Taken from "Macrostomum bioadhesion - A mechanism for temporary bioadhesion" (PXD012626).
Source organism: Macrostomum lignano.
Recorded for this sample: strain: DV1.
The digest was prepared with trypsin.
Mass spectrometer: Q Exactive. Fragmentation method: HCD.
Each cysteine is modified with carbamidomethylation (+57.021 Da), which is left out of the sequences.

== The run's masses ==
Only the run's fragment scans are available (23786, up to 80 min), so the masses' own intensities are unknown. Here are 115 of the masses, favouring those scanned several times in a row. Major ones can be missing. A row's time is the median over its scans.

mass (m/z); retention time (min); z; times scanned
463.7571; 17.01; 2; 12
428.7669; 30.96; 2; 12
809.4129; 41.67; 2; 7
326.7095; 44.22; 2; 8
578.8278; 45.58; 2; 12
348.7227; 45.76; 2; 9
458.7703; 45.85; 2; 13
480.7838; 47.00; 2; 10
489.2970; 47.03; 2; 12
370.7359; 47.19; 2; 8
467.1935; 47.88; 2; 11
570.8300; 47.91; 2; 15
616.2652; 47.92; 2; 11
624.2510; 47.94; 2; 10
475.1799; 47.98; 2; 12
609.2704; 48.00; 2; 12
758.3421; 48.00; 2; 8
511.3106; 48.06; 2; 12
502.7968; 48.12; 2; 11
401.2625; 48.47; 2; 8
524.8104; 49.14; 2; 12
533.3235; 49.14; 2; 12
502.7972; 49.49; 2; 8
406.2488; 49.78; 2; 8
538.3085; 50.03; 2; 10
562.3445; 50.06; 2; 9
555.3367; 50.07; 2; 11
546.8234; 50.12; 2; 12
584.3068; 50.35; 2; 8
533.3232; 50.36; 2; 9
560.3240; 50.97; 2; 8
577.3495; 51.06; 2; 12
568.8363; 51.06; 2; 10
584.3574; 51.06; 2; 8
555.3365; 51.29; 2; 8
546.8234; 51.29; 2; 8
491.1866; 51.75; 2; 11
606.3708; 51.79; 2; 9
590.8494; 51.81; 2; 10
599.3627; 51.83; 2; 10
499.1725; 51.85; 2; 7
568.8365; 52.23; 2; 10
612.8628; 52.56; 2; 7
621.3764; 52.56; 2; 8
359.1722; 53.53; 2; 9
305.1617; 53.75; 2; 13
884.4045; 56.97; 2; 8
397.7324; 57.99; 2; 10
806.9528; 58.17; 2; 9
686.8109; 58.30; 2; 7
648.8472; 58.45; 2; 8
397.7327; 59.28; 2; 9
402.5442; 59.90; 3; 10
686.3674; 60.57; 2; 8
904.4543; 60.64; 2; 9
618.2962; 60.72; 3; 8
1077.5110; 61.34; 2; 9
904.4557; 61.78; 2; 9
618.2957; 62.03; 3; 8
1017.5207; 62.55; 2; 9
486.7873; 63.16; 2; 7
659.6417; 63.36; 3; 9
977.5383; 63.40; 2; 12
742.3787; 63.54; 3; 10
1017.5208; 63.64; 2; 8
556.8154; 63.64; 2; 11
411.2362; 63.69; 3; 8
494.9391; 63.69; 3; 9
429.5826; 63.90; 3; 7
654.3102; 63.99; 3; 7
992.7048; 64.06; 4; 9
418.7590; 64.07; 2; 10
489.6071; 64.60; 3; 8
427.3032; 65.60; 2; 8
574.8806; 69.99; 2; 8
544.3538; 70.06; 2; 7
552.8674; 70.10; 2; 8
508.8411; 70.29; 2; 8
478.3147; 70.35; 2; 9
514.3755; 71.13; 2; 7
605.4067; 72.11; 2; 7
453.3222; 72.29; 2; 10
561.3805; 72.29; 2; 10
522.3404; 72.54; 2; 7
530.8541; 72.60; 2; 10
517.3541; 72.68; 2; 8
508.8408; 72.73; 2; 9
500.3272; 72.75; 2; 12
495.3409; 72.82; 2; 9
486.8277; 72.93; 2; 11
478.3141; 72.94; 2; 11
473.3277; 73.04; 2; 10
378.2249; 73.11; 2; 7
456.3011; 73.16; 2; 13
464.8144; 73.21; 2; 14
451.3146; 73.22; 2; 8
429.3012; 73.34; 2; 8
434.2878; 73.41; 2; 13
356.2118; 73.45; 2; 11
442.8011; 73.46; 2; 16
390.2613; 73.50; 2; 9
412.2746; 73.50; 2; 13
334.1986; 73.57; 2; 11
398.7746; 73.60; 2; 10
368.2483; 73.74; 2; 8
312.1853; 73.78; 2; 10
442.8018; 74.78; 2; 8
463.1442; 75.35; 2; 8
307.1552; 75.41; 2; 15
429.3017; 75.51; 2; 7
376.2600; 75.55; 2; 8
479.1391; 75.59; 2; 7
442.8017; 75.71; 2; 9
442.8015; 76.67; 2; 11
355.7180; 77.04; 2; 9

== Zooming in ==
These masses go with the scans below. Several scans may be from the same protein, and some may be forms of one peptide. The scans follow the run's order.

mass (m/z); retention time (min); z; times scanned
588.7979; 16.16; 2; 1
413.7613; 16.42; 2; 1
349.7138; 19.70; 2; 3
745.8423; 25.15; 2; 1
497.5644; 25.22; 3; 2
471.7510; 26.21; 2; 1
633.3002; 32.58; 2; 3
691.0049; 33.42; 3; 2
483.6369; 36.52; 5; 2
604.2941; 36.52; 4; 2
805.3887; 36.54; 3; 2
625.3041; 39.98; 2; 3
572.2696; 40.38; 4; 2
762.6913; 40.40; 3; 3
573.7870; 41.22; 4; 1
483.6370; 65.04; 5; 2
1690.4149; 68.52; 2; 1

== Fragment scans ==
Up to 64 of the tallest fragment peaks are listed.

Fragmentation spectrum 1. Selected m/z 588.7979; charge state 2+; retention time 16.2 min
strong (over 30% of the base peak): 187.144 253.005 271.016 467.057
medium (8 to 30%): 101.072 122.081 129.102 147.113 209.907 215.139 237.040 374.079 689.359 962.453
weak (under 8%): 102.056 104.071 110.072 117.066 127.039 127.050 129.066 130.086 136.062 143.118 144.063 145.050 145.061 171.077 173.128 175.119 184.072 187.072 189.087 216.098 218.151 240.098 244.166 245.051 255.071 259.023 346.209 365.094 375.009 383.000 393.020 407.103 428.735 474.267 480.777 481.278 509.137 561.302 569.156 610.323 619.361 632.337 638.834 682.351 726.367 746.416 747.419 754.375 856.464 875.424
Peak identities: Q immonium at 101.072, E immonium at 102.056, y1-H2O at 129.102, y1-NH3 at 130.086, y1 at 147.113, a2 at 187.144, b2 at 215.139, internal-GAS at 216.098, y2 at 218.151, y3 at 346.209, y4 at 474.267, y5 at 561.302, y6 at 632.337, y7 at 689.359, y9 at 875.424, y10 at 962.453
Potential peptides:
  TLSGEGASQQAK (prob. 0.99)
Source protein: Translocator protein (BOX15_Mlig011215g2, A0A267DXV4)

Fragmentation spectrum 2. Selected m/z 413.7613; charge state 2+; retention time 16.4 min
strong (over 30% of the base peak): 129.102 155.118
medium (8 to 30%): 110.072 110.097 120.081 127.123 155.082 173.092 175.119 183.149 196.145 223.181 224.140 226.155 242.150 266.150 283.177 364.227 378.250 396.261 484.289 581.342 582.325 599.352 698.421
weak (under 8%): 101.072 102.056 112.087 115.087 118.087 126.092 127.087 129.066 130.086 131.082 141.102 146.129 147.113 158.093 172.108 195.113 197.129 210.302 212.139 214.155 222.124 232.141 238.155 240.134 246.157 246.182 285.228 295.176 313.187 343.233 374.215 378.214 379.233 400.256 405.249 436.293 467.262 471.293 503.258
Peak identities: Q immonium at 101.072, y1 at 118.087, y2 at 246.182, y3 at 343.233, y4 at 400.256, p-NH3^2 at 405.249, b5-NH3 at 467.262, y5 at 471.293, b5 at 484.289, b6 at 581.342, y6-NH3 at 582.325, y6 at 599.352, y7 at 698.421
Potential peptides:
  KVQAGPKV (prob. 0.90)
Source protein: EF-hand domain-containing protein (BOX15_Mlig029894g3, A0A267GMP6)

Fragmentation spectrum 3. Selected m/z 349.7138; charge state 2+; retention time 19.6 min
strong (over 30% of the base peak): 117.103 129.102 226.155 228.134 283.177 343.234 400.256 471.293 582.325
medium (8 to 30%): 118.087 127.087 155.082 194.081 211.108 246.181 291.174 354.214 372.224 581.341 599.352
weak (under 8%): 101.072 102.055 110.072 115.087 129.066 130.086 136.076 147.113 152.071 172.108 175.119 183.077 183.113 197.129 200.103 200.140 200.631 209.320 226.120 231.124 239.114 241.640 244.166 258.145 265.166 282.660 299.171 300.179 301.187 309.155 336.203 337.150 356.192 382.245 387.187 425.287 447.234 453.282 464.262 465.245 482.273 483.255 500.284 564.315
Compared with scan 2, the neutral mass is about 128.10 Da lighter. Recurring here: that scan's y1, y2, y3, y4, y5 and y6. Moved by the same mass: that scan's b5 to 356.192 (b4 here).
Peak identities: Q immonium at 101.072, y1 at 118.087, internal-GP-CO at 127.087, internal-AG at 129.066, internal-GP at 155.082, internal-QA-CO at 172.108, internal-QA at 200.103, a2 at 200.140, y4^2 at 200.631, b2-NH3 at 211.108, internal-AGP at 226.120, internal-PK at 226.155, b2 at 228.134, y2 at 246.181, b6-NH3^2 at 282.660, internal-GPK at 283.177, b6^2 at 291.174, b3 at 299.171, y6^2 at 300.179, y3 at 343.234, internal-AGPK at 354.214, b4 at 356.192, y4-H2O at 382.245, y4 at 400.256, y5 at 471.293, b6-NH3 at 564.315, b6 at 581.341, y6-NH3 at 582.325, y6 at 599.352
Potential peptides:
  VQAGPKV (prob. 0.99)
Source protein: EF-hand domain-containing protein (BOX15_Mlig029894g3, A0A267GMP6)

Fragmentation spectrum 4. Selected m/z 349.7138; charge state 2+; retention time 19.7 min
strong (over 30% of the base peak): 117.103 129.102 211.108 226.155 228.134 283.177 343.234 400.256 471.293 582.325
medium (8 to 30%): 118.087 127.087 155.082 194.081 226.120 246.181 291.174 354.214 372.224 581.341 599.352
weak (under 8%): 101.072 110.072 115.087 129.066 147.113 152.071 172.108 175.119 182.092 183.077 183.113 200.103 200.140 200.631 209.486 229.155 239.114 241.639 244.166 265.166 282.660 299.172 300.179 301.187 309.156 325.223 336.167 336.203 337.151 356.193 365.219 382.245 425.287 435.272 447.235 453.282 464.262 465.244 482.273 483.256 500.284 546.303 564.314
The same precursor as scan 3 and at about the same time. Shared peaks include that scan's y1, y2, y3, y4, y4^2, y5, y6 and y6^2.
Peak identities: Q immonium at 101.072, y1 at 118.087, internal-GP-CO at 127.087, internal-AG at 129.066, internal-GP at 155.082, internal-QA-CO at 172.108, internal-QA at 200.103, a2 at 200.140, y4^2 at 200.631, b2-NH3 at 211.108, internal-AGP at 226.120, internal-PK at 226.155, b2 at 228.134, y2-NH3 at 229.155, y2 at 246.181, b6-NH3^2 at 282.660, internal-GPK at 283.177, b6^2 at 291.174, b3 at 299.172, y6^2 at 300.179, y3-H2O at 325.223, y3 at 343.234, internal-AGPK at 354.214, b4 at 356.193, y4-H2O at 382.245, y4 at 400.256, y5 at 471.293, b6-NH3 at 564.314, b6 at 581.341, y6-NH3 at 582.325, y6 at 599.352
Potential peptides:
  VQAGPKV (prob. 0.99)
Source protein: EF-hand domain-containing protein (BOX15_Mlig029894g3, A0A267GMP6)

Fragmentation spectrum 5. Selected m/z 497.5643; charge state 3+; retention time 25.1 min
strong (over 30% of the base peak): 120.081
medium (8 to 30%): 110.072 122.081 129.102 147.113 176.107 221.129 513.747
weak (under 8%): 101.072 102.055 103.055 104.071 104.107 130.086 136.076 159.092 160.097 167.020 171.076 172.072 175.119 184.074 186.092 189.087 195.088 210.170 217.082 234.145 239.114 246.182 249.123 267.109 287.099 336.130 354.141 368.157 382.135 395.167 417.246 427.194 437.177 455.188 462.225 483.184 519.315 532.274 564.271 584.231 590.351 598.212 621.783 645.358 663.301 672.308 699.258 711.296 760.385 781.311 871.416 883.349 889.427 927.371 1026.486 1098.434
Peak identities: E immonium at 102.055, H immonium at 110.072, F immonium at 120.081, y1-H2O at 129.102, y1-NH3 at 130.086, y1 at 147.113, internal-GN at 172.072, internal-TD-CO at 189.087, internal-TD at 217.082, a2 at 221.129, internal-TH at 239.114, y2 at 246.182, b2 at 249.123, internal-HE at 267.109, internal-DGN at 287.099, internal-DTH-H2O at 336.130, internal-DTH at 354.141, internal-THE at 368.157, internal-HED at 382.135, y4 at 417.246, internal-TDTH at 455.188, internal-DTHE at 483.184, y9^2 at 513.747, y5 at 532.274, y10^2 at 564.271, y11^2 at 621.783, y6 at 645.358, y12-H2O^2 at 663.301, y12^2 at 672.308, y7 at 760.385, y8-H2O at 871.416, y8 at 889.427, y9 at 1026.486
Potential peptides:
  FTDTHEDLDGNVK (prob. 0.99)
Source protein: EF-hand domain-containing protein (BOX15_Mlig029894g3, A0A267GMP6)

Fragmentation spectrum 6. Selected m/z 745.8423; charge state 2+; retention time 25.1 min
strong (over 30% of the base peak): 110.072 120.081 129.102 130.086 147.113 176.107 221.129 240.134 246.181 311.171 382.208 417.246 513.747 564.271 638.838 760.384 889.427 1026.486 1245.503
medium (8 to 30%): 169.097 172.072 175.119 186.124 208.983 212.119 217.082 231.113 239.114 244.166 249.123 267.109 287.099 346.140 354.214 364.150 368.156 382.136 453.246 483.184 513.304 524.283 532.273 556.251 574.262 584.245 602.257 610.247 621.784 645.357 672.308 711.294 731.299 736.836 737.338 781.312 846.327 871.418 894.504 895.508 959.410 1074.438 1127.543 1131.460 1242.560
The same neutral mass as scan 5, at another charge and at about the same time. Recurring here: that scan's y6, y7, y8, y9, y9^2, y10^2, y11^2 and y12^2.
Peak identities: H immonium at 110.072, F immonium at 120.081, y1-H2O at 129.102, y1-NH3 at 130.086, y1 at 147.113, internal-GN at 172.072, internal-TD at 217.082, a2 at 221.129, b2-H2O at 231.113, internal-TH at 239.114, y2 at 246.181, b2 at 249.123, internal-HE at 267.109, internal-DGN at 287.099, b3-H2O at 346.140, b3 at 364.150, internal-THE at 368.156, internal-HED at 382.136, y4 at 417.246, internal-DTHE at 483.184, y9^2 at 513.747, y5 at 532.273, y10^2 at 564.271, a5 at 574.262, b5-H2O at 584.245, b5 at 602.257, y11^2 at 621.784, y6 at 645.357, y12^2 at 672.308, b6 at 731.299, p-H2O^2 at 736.836, p-H2O^2 M+1 at 737.338, y7 at 760.384, b7 at 846.327, y8-H2O at 871.418, y8 at 889.427, b8 at 959.410, y9 at 1026.486, b9 at 1074.438, y10 at 1127.543, b10 at 1131.460, y11 at 1242.560, b11 at 1245.503
Potential peptides:
  FTDTHEDLDGNVK (prob. 0.99)
Source protein: EF-hand domain-containing protein (BOX15_Mlig029894g3, A0A267GMP6)

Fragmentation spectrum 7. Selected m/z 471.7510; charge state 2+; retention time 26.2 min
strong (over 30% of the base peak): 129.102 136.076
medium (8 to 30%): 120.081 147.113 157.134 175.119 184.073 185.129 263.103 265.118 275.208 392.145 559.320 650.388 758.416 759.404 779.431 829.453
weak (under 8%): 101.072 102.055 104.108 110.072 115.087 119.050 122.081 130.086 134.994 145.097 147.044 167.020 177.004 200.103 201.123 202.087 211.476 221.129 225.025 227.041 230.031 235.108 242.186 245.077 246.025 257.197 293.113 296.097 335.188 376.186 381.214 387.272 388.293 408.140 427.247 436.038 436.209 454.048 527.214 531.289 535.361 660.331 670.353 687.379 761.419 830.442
Peak identities: E immonium at 102.055, F immonium at 120.081, y1-H2O at 129.102, y1-NH3 at 130.086, Y immonium at 136.076, y1 at 147.113, internal-DF-CO at 235.108, internal-IK at 242.186, internal-ED at 245.077, y2-H2O at 257.197, internal-DF at 263.103, a2 at 265.118, y2 at 275.208, b2 at 293.113, internal-DFI at 376.186, y6-H2O^2 at 381.214, y3 at 388.293, internal-EDF at 392.145, b3 at 408.140, y4 at 535.361, y5 at 650.388, y6-H2O at 761.419, y6 at 779.431
Potential peptides:
  YEDFIKK (prob. 0.99)
Source protein: EF-hand domain-containing protein (BOX15_Mlig029894g3, A0A267GMP6)
Likely co-fragmented peptide: IAAQGDLVR [z=2] - y1 at 175.119, b2 at 185.129, y3 at 387.272, y5 at 559.320, y6 at 687.379, y7 at 758.416, y8 at 829.453

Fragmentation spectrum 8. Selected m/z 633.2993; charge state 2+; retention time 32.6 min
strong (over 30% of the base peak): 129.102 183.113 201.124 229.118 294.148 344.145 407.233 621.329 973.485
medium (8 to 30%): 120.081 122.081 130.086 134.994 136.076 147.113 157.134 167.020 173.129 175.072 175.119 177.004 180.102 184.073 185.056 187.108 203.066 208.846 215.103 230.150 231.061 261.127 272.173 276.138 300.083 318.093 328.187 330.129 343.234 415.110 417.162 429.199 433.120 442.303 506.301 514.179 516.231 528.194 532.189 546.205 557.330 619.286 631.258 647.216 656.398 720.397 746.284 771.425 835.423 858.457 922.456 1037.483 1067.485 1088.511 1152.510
Peak identities: y1-H2O at 129.102, y1-NH3 at 130.086, y1 at 147.113, internal-DS-CO at 175.072, internal-DS-H2O at 185.056, internal-DV-CO at 187.108, a2 at 201.124, internal-DS at 203.066, internal-DV at 215.103, b2 at 229.118, y2-CH4SO at 230.150, internal-DD at 231.061, internal-IM[+15.9949] at 261.127, y2-H2O at 276.138, y2 at 294.148, internal-DDS-H2O at 300.083, internal-DDS at 318.093, internal-DVI at 328.187, internal-DVD at 330.129, y3-CH4SO at 343.234, b3 at 344.145, y3 at 407.233, internal-DSDV at 417.162, internal-DVDV at 429.199, internal-DDSD at 433.120, y4-CH4SO at 442.303, y4 at 506.301, b5-H2O at 528.194, b5 at 546.205, y5-CH4SO at 557.330, y5 at 621.329, y6-CH4SO at 656.398, y6 at 720.397, y7-CH4SO at 771.425, y7 at 835.423, y8-CH4SO at 858.457, y8 at 922.456, y9-CH4SO at 973.485, y9 at 1037.483, y10-CH4SO at 1088.511, y10 at 1152.510
Potential peptides:
  LDDSDVDVIM[+15.9949]K (prob. 0.99)
Source protein: EF-hand domain-containing protein (BOX15_Mlig029894g3, A0A267GMP6)

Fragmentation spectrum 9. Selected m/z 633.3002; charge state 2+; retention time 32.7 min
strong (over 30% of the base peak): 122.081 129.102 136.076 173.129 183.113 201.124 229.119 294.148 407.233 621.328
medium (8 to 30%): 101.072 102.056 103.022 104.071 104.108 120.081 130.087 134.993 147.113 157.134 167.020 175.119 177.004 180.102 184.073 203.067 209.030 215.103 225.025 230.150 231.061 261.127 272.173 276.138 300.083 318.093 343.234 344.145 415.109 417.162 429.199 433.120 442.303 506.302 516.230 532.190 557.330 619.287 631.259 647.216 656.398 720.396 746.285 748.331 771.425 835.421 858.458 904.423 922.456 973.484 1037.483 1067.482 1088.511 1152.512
Same precursor as scan 8 and at about the same time. Recurring here: that scan's y3, y4, y5, y6, y7, y8, y9 and y10.
Peak identities: y1-H2O at 129.102, y1-NH3 at 130.087, y1 at 147.113, a2 at 201.124, b2 at 229.119, y2-CH4SO at 230.150, y2-H2O at 276.138, y2 at 294.148, internal-DDS-H2O at 300.083, internal-DDS at 318.093, y3-CH4SO at 343.234, b3 at 344.145, y3 at 407.233, internal-DSDV at 417.162, internal-DVDV at 429.199, internal-DDSD at 433.120, y4-CH4SO at 442.303, y4 at 506.302, y5-CH4SO at 557.330, y5 at 621.328, y6-CH4SO at 656.398, y6 at 720.396, y7-CH4SO at 771.425, y7 at 835.421, y8-CH4SO at 858.458, y8 at 922.456, y9-CH4SO at 973.484, y9 at 1037.483, y10-CH4SO at 1088.511, y10 at 1152.512
Potential peptides:
  LDDSDVDVIM[+15.9949]K (prob. 0.99)
Source protein: EF-hand domain-containing protein (BOX15_Mlig029894g3, A0A267GMP6)

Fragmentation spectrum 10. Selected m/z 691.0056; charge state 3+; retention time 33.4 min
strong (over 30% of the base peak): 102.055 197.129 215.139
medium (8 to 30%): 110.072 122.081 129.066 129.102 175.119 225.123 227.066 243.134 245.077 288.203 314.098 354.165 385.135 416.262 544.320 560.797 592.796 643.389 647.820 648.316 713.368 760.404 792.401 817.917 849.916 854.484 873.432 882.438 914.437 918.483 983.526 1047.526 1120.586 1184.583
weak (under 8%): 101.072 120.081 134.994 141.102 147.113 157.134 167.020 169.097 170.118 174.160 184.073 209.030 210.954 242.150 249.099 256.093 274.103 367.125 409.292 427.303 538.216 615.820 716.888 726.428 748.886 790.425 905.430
Peak identities: no ion series assigned
Potential peptides: none found
Several fragments fit a peptide of similar m/z: EIEDSALQHEQM[+15.9949]VQQLR [z=3] - y1 at 175.119, b2 at 243.134, y2 at 288.203, y3 at 416.262, y4 at 544.320, y5 at 643.389, y6 at 790.425, y7 at 918.483, y8 at 1047.526, y9 at 1184.583

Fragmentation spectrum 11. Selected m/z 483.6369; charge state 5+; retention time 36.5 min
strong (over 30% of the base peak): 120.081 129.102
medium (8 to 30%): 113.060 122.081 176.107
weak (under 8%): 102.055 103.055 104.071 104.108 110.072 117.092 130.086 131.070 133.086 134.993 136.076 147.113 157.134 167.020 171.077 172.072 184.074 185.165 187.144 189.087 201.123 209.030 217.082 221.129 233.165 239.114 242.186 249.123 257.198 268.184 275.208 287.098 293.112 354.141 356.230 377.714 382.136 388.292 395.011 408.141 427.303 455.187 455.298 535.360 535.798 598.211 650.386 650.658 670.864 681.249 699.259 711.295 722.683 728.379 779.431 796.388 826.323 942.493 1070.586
Against scan 7, this peptide measures about 1471.66 Da heavier. Recurring here: scan 7's y1, y2, y3, y4, y5 and y6.
Peak identities: E immonium at 102.055, H immonium at 110.072, F immonium at 120.081, y1-H2O at 129.102, y1-NH3 at 130.086, Y immonium at 136.076, y1 at 147.113, internal-GN at 172.072, internal-TD-CO at 189.087, internal-TD at 217.082, a2 at 221.129, internal-TH at 239.114, internal-IK at 242.186, b2 at 249.123, y2-H2O at 257.198, y4^2 at 268.184, y2 at 275.208, internal-DGN at 287.098, internal-YE at 293.112, internal-DTH at 354.141, internal-HED at 382.136, y3 at 388.292, internal-YED at 408.141, internal-TDTH at 455.187, y4 at 535.360, y8^2 at 535.798, y5 at 650.386, y16^3 at 650.658, y11^2 at 670.864, y18^3 at 722.683, y12^2 at 728.379, y6 at 779.431, y7 at 942.493, y8 at 1070.586
Potential peptides:
  FTDTHEDLDGNVKYEDFIKK (prob. 0.99)
Source protein: EF-hand domain-containing protein (BOX15_Mlig029894g3, A0A267GMP6)

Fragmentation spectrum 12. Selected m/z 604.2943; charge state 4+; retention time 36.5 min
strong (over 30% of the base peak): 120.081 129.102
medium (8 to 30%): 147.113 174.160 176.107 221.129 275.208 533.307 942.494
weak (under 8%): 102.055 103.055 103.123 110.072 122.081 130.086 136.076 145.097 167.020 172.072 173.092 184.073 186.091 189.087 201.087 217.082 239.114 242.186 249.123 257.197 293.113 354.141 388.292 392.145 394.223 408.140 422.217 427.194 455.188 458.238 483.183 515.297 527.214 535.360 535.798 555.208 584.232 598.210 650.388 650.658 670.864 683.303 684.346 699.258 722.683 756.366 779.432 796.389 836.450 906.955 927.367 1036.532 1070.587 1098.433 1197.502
The same neutral mass as scan 11, in a different charge state and at about the same time. Recurring here: that scan's y5, y6, y7, y8, y8^2, y11^2, y16^3 and y18^3.
Peak identities: E immonium at 102.055, H immonium at 110.072, F immonium at 120.081, y1-H2O at 129.102, y1-NH3 at 130.086, Y immonium at 136.076, y1 at 147.113, internal-GN at 172.072, internal-TD-CO at 189.087, internal-TD at 217.082, a2 at 221.129, internal-TH at 239.114, internal-IK at 242.186, b2 at 249.123, y2-H2O at 257.197, y2 at 275.208, internal-YE at 293.113, internal-DTH at 354.141, y3 at 388.292, internal-EDF at 392.145, internal-YED at 408.140, internal-TDTH at 455.188, internal-DTHE at 483.183, y4 at 535.360, y8^2 at 535.798, internal-YEDF at 555.208, y5 at 650.388, y16^3 at 650.658, y11^2 at 670.864, y17^3 at 684.346, y18^3 at 722.683, y19^3 at 756.366, y6 at 779.432, y15^2 at 906.955, y7 at 942.494, y8 at 1070.587
Potential peptides:
  FTDTHEDLDGNVKYEDFIKK (prob. 0.99)
Source protein: EF-hand domain-containing protein (BOX15_Mlig029894g3, A0A267GMP6)

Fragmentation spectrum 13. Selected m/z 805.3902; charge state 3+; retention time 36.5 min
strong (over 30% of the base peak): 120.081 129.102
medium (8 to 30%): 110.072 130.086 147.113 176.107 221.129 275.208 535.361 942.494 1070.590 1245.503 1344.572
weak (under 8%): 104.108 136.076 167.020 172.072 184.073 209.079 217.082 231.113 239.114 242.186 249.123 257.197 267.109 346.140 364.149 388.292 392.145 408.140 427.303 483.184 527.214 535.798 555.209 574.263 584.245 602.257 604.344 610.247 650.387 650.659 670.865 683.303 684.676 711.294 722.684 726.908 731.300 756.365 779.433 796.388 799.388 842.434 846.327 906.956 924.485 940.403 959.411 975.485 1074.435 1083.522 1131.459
Same neutral mass as scan 11, in a different charge state and at about the same time. Shared peaks include that scan's y4, y5, y6, y7, y8, y8^2, y11^2 and y18^3.
Peak identities: H immonium at 110.072, F immonium at 120.081, y1-H2O at 129.102, y1-NH3 at 130.086, Y immonium at 136.076, y1 at 147.113, internal-GN at 172.072, internal-TD at 217.082, a2 at 221.129, b2-H2O at 231.113, internal-TH at 239.114, internal-IK at 242.186, b2 at 249.123, y2-H2O at 257.197, internal-HE at 267.109, y2 at 275.208, b3-H2O at 346.140, b3 at 364.149, y3 at 388.292, internal-EDF at 392.145, internal-YED at 408.140, internal-DTHE at 483.184, y4 at 535.361, y8^2 at 535.798, internal-YEDF at 555.209, a5 at 574.263, b5-H2O at 584.245, b5 at 602.257, y5 at 650.387, y11^2 at 670.865, y18^3 at 722.684, b6 at 731.300, y19^3 at 756.365, y6 at 779.433, p-H2O^3 at 799.388, y14^2 at 842.434, b7 at 846.327, y15^2 at 906.956, y7-H2O at 924.485, b16^2 at 940.403, y7 at 942.494, b8 at 959.411, y16^2 at 975.485, y8 at 1070.590, b9 at 1074.435, y18^2 at 1083.522, b10 at 1131.459, b11 at 1245.503, b12 at 1344.572
Potential peptides:
  FTDTHEDLDGNVKYEDFIKK (prob. 0.99)
Source protein: EF-hand domain-containing protein (BOX15_Mlig029894g3, A0A267GMP6)

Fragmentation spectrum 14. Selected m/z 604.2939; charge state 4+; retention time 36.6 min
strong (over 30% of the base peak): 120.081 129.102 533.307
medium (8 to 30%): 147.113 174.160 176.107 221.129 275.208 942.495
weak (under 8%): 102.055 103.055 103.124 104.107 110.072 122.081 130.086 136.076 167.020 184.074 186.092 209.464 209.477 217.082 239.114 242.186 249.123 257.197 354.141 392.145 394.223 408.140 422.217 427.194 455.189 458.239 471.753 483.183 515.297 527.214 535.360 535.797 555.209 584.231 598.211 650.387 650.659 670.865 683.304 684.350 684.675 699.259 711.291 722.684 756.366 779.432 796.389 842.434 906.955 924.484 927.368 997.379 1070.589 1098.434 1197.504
The same precursor as scan 12 and at about the same time. Shared peaks include that scan's y7, y8, y8^2, y11^2, y15^2, y16^3, y18^3 and y19^3.
Peak identities: E immonium at 102.055, H immonium at 110.072, F immonium at 120.081, y1-H2O at 129.102, y1-NH3 at 130.086, Y immonium at 136.076, y1 at 147.113, internal-TD at 217.082, a2 at 221.129, internal-TH at 239.114, internal-IK at 242.186, b2 at 249.123, y2-H2O at 257.197, y2 at 275.208, internal-DTH at 354.141, internal-EDF at 392.145, internal-YED at 408.140, internal-TDTH at 455.189, y7^2 at 471.753, internal-DTHE at 483.183, y4 at 535.360, y8^2 at 535.797, internal-YEDF at 555.209, y5 at 650.387, y16^3 at 650.659, y11^2 at 670.865, y18^3 at 722.684, y19^3 at 756.366, y6 at 779.432, y14^2 at 842.434, y15^2 at 906.955, y7-H2O at 924.484, y7 at 942.495, y8 at 1070.589
Potential peptides:
  FTDTHEDLDGNVKYEDFIKK (prob. 0.99)
Source protein: EF-hand domain-containing protein (BOX15_Mlig029894g3, A0A267GMP6)

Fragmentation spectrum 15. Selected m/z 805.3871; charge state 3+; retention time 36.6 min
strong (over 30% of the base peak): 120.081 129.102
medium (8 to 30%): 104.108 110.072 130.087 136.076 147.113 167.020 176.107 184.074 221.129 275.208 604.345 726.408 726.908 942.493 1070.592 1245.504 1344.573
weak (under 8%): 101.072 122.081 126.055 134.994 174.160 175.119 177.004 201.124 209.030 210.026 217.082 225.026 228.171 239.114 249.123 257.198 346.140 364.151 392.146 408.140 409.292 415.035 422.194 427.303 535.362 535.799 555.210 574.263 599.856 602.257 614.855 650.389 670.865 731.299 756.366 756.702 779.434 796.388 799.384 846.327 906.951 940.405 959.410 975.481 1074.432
The same neutral mass as scan 14, at another charge and at about the same time. Shared peaks include that scan's y5, y6, y7, y8, y8^2, y11^2, y15^2 and y19^3.
Peak identities: H immonium at 110.072, F immonium at 120.081, y1-H2O at 129.102, y1-NH3 at 130.087, Y immonium at 136.076, y1 at 147.113, internal-TD at 217.082, a2 at 221.129, internal-VK at 228.171, internal-TH at 239.114, b2 at 249.123, y2-H2O at 257.198, y2 at 275.208, b3-H2O at 346.140, b3 at 364.151, internal-EDF at 392.146, internal-YED at 408.140, y4 at 535.362, y8^2 at 535.799, internal-YEDF at 555.210, a5 at 574.263, b5 at 602.257, y5 at 650.389, y11^2 at 670.865, b6 at 731.299, y19^3 at 756.366, y19^3 M+1 at 756.702, y6 at 779.434, p-H2O^3 at 799.384, b7 at 846.327, y15^2 at 906.951, b16^2 at 940.405, y7 at 942.493, b8 at 959.410, y16^2 at 975.481, y8 at 1070.592, b9 at 1074.432, b11 at 1245.504, b12 at 1344.573
Potential peptides:
  FTDTHEDLDGNVKYEDFIKK (prob. 0.99)
Source protein: EF-hand domain-containing protein (BOX15_Mlig029894g3, A0A267GMP6)

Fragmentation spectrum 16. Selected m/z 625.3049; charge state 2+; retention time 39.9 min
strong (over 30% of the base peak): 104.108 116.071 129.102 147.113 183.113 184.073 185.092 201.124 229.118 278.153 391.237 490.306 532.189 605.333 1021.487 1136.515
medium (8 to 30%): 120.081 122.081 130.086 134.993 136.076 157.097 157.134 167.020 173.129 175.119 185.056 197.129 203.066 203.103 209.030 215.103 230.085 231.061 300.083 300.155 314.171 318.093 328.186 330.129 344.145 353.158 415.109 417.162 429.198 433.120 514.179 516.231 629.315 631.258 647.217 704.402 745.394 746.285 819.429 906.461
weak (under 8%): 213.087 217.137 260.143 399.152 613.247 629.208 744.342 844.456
Compared with scan 8, the neutral mass is about 15.99 Da lighter. The peaks in common include that scan's b2, b3 and y1. Moved by the same mass: that scan's y2 to 278.153, y3 to 391.237, y4 to 490.306, y5 to 605.333, y6 to 704.402.
Peak identities: y1-H2O at 129.102, y1-NH3 at 130.086, y1 at 147.113, internal-DS-H2O at 185.056, a2 at 201.124, internal-DS at 203.066, internal-DV at 215.103, b2 at 229.118, internal-DD at 231.061, y2-H2O at 260.143, y2 at 278.153, internal-DDS-H2O at 300.083, internal-VDV at 314.171, internal-DDS at 318.093, internal-DVI at 328.186, internal-DVD at 330.129, b3 at 344.145, y3 at 391.237, internal-DSDV at 417.162, internal-DVDV at 429.198, internal-DDSD at 433.120, y4 at 490.306, y5 at 605.333, y6 at 704.402, y7 at 819.429, y8 at 906.461, y9 at 1021.487, y10 at 1136.515
Potential peptides:
  LDDSDVDVIMK (prob. 0.99)
Source protein: EF-hand domain-containing protein (BOX15_Mlig029894g3, A0A267GMP6)

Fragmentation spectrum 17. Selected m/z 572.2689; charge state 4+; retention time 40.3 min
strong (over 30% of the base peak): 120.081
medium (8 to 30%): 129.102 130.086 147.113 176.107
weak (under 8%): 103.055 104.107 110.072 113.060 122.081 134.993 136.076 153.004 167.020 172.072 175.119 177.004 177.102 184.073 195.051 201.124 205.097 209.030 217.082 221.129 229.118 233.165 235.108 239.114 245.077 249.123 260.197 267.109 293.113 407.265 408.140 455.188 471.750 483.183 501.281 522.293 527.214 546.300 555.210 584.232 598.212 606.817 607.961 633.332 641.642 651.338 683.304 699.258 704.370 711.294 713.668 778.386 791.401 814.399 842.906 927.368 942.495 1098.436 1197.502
Against scan 15, the neutral mass is about 128.09 Da lighter. Recurring here: that scan's b2 and y1. Shifted by that mass: that scan's y4 to 407.265 (y3 here), y5 to 522.293 (y4 here), y6 to 651.338 (y5 here), y7 to 814.399 (y6 here), y8 to 942.495 (y7 here).
Peak identities: H immonium at 110.072, F immonium at 120.081, y1-H2O at 129.102, y1-NH3 at 130.086, Y immonium at 136.076, y1 at 147.113, internal-GN at 172.072, internal-DL-CO at 201.124, internal-TD at 217.082, a2 at 221.129, internal-DL at 229.118, internal-TH at 239.114, internal-ED at 245.077, b2 at 249.123, y2 at 260.197, internal-HE at 267.109, internal-YE at 293.113, y3 at 407.265, internal-YED at 408.140, internal-TDTH at 455.188, y7^2 at 471.750, internal-DTHE at 483.183, y4 at 522.293, internal-YEDF at 555.210, y10^2 at 606.817, y15^3 at 607.961, y16^3 at 641.642, y5 at 651.338, y18^3 at 713.668, y13^2 at 778.386, y6 at 814.399, y14^2 at 842.906, y7 at 942.495
Potential peptides:
  FTDTHEDLDGNVKYEDFIK (prob. 0.99)
Source protein: EF-hand domain-containing protein (BOX15_Mlig029894g3, A0A267GMP6)

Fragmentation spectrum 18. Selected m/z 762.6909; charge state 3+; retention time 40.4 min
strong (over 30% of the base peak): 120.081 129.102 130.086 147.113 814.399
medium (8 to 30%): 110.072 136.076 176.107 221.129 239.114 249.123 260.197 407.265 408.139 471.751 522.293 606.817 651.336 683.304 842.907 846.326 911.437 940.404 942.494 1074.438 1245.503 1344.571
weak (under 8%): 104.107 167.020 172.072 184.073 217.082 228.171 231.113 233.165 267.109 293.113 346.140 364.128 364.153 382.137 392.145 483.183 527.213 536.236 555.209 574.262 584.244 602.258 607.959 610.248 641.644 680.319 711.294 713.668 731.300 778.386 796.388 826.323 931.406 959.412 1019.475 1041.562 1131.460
Same neutral mass as scan 17, at another charge and at about the same time. Shared peaks include scan 17's y6, y7, y7^2, y10^2, y13^2, y14^2, y16^3 and y18^3.
Peak identities: H immonium at 110.072, F immonium at 120.081, y1-H2O at 129.102, y1-NH3 at 130.086, Y immonium at 136.076, y1 at 147.113, internal-GN at 172.072, internal-TD at 217.082, a2 at 221.129, internal-VK at 228.171, b2-H2O at 231.113, internal-TH at 239.114, b2 at 249.123, y2 at 260.197, internal-HE at 267.109, internal-YE at 293.113, b3-H2O at 346.140, internal-HED-H2O at 364.128, b3 at 364.153, internal-HED at 382.137, internal-EDF at 392.145, y3 at 407.265, internal-YED at 408.139, y7^2 at 471.751, internal-DTHE at 483.183, y4 at 522.293, internal-KYED at 536.236, internal-YEDF at 555.209, a5 at 574.262, b5-H2O at 584.244, b5 at 602.258, y10^2 at 606.817, y16^3 at 641.644, y5 at 651.336, y18^3 at 713.668, b6 at 731.300, y13^2 at 778.386, y6-H2O at 796.388, y6 at 814.399, y14^2 at 842.907, b7 at 846.326, y15^2 at 911.437, b16-H2O^2 at 931.406, b16^2 at 940.404, y7 at 942.494, b8 at 959.412, y17^2 at 1019.475, y8 at 1041.562, b9 at 1074.438, b10 at 1131.460, b11 at 1245.503, b12 at 1344.571
Potential peptides:
  FTDTHEDLDGNVKYEDFIK (prob. 0.99)
Source protein: EF-hand domain-containing protein (BOX15_Mlig029894g3, A0A267GMP6)

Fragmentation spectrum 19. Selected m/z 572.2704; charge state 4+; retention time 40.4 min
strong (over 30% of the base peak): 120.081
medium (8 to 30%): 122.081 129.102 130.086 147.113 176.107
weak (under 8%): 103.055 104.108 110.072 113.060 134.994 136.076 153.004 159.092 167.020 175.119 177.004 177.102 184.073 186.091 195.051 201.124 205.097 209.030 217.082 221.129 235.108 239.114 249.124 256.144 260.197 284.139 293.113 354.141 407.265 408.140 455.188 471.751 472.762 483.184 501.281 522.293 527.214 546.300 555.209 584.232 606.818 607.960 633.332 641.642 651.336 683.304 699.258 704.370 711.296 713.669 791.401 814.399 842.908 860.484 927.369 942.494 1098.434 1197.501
The same neutral mass as scan 18, in a different charge state and at about the same time. Recurring here: that scan's y5, y6, y7, y7^2, y10^2, y14^2, y16^3 and y18^3.
Peak identities: H immonium at 110.072, F immonium at 120.081, y1-H2O at 129.102, y1-NH3 at 130.086, Y immonium at 136.076, y1 at 147.113, internal-TD at 217.082, a2 at 221.129, internal-TH at 239.114, b2 at 249.124, y2 at 260.197, internal-YE at 293.113, internal-DTH at 354.141, y3 at 407.265, internal-YED at 408.140, internal-TDTH at 455.188, y7^2 at 471.751, internal-DTHE at 483.184, y4 at 522.293, internal-YEDF at 555.209, y10^2 at 606.818, y15^3 at 607.960, y16^3 at 641.642, y5 at 651.336, y18^3 at 713.669, y6 at 814.399, y14^2 at 842.908, y7 at 942.494
Potential peptides:
  FTDTHEDLDGNVKYEDFIK (prob. 0.99)
Source protein: EF-hand domain-containing protein (BOX15_Mlig029894g3, A0A267GMP6)

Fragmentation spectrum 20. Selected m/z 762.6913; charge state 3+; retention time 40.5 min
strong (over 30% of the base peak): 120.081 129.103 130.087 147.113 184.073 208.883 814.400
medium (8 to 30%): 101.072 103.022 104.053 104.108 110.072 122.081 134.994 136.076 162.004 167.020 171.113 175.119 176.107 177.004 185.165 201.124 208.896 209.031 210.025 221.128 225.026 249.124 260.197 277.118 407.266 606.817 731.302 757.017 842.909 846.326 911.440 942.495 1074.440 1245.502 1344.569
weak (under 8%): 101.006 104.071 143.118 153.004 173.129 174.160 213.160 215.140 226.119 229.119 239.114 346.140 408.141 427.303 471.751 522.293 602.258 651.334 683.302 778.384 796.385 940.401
The same neutral mass as scan 19, at another charge and at about the same time. Shared peaks include that scan's y3, y4, y5, y6, y7, y7^2, y10^2 and y14^2.
Peak identities: H immonium at 110.072, F immonium at 120.081, y1-H2O at 129.103, y1-NH3 at 130.087, Y immonium at 136.076, y1 at 147.113, internal-DL-CO at 201.124, a2 at 221.128, internal-DL at 229.119, internal-TH at 239.114, b2 at 249.124, y2 at 260.197, b3-H2O at 346.140, y3 at 407.266, internal-YED at 408.141, y7^2 at 471.751, y4 at 522.293, b5 at 602.258, y10^2 at 606.817, y5 at 651.334, b6 at 731.302, p-NH3^3 at 757.017, y13^2 at 778.384, y6-H2O at 796.385, y6 at 814.400, y14^2 at 842.909, b7 at 846.326, y15^2 at 911.440, b16^2 at 940.401, y7 at 942.495, b9 at 1074.440, b11 at 1245.502, b12 at 1344.569
Potential peptides:
  FTDTHEDLDGNVKYEDFIK (prob. 0.99)
Source protein: EF-hand domain-containing protein (BOX15_Mlig029894g3, A0A267GMP6)

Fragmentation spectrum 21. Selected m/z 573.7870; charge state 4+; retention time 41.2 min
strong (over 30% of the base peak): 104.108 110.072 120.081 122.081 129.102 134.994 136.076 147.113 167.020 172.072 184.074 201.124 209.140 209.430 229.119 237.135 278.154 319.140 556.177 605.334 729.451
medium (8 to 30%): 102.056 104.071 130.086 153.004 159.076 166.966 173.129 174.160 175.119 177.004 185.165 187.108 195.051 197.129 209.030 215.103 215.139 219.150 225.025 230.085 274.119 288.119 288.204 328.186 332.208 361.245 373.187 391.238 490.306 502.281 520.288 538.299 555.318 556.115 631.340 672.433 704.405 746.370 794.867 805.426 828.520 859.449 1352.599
Compared with scan 16, the neutral mass is about 1042.52 Da heavier. Shared peaks include that scan's y1, y2, y3, y4, y5 and y6.
Peak identities: E immonium at 102.056, H immonium at 110.072, y1-H2O at 129.102, y1-NH3 at 130.086, Y immonium at 136.076, y1 at 147.113, a2 at 209.140, b2 at 237.135, y2 at 278.154, internal-DVI at 328.186, b3-H2O at 332.208, y3 at 391.238, y4 at 490.306, b5-H2O at 520.288, b5 at 538.299, y5 at 605.334, y6 at 704.405, b14^2 at 794.867
Potential peptides:
  HVLTSYGERLDDSDVDVIMK (prob. 0.90)
Source protein: EF-hand domain-containing protein (BOX15_Mlig029894g3, A0A267GMP6)

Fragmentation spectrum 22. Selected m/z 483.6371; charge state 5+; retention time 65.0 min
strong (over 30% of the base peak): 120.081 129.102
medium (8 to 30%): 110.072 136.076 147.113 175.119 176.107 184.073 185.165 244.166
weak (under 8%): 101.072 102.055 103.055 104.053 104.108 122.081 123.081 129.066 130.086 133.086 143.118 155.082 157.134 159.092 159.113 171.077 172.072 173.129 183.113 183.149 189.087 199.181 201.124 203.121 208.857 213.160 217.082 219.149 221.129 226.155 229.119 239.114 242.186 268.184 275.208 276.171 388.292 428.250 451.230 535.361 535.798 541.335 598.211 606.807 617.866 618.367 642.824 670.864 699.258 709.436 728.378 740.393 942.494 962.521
The same neutral mass as scan 13, in a different charge state, but 28 min later. Shared peaks include that scan's y1, y2, y3, y4, y7, y8^2 and y11^2.
Peak identities: E immonium at 102.055, H immonium at 110.072, F immonium at 120.081, y1-H2O at 129.102, y1-NH3 at 130.086, Y immonium at 136.076, y1 at 147.113, internal-GN at 172.072, internal-TD-CO at 189.087, internal-DL-CO at 201.124, internal-TD at 217.082, a2 at 221.129, internal-DL at 229.119, internal-TH at 239.114, internal-IK at 242.186, y4^2 at 268.184, y2 at 275.208, y3 at 388.292, y4 at 535.361, y8^2 at 535.798, y11^2 at 670.864, y12^2 at 728.378, y7 at 942.494
Potential peptides:
  FTDTHEDLDGNVKYEDFIKK (prob. 0.90)
Source protein: EF-hand domain-containing protein (BOX15_Mlig029894g3, A0A267GMP6)

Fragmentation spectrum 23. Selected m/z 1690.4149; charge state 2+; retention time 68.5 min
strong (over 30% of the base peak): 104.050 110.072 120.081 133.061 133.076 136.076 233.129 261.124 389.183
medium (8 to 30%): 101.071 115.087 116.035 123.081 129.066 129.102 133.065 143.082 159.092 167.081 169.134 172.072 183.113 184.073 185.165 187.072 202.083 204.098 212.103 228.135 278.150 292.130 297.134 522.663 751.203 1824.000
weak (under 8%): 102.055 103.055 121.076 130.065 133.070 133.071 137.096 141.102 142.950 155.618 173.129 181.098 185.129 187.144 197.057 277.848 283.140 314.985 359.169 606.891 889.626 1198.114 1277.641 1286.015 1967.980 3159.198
Peak identities: no ion series assigned
Potential peptides: no peptide assigned

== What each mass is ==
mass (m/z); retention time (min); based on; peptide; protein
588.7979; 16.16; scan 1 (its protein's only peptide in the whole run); TLSGEGASQQAK; Translocator protein (A0A267DXV4) (rests on one peptide)
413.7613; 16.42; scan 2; KVQAGPKV; EF-hand domain-containing protein (A0A267GMP6)
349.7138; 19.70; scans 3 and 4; VQAGPKV; EF-hand domain-containing protein (A0A267GMP6)
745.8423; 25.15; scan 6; FTDTHEDLDGNVK; EF-hand domain-containing protein (A0A267GMP6)
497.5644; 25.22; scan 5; FTDTHEDLDGNVK; EF-hand domain-containing protein (A0A267GMP6)
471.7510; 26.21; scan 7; YEDFIKK; EF-hand domain-containing protein (A0A267GMP6)
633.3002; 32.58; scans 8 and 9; LDDSDVDVIM[+15.9949]K; EF-hand domain-containing protein (A0A267GMP6)
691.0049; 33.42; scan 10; unlabelled; -
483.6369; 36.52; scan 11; FTDTHEDLDGNVKYEDFIKK; EF-hand domain-containing protein (A0A267GMP6)
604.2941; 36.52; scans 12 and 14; FTDTHEDLDGNVKYEDFIKK; EF-hand domain-containing protein (A0A267GMP6)
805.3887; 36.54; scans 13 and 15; FTDTHEDLDGNVKYEDFIKK; EF-hand domain-containing protein (A0A267GMP6)
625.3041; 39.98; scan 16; LDDSDVDVIMK; EF-hand domain-containing protein (A0A267GMP6)
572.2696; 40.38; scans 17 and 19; FTDTHEDLDGNVKYEDFIK; EF-hand domain-containing protein (A0A267GMP6)
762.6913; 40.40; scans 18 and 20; FTDTHEDLDGNVKYEDFIK; EF-hand domain-containing protein (A0A267GMP6)
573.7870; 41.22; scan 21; HVLTSYGERLDDSDVDVIMK; EF-hand domain-containing protein (A0A267GMP6)
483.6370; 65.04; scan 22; FTDTHEDLDGNVKYEDFIKK; EF-hand domain-containing protein (A0A267GMP6)
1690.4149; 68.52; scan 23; unlabelled; -

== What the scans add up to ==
- Scans 2, 3, 4, 5, 6, 7, 8, 9, 11, 12, 13, 14, 15, 16, 17, 18, 19, 20, 21 and 22: 8 peptides of EF-hand domain-containing protein (BOX15_Mlig029894g3, A0A267GMP6). These scans cover residues 158-204 of its 204 residues.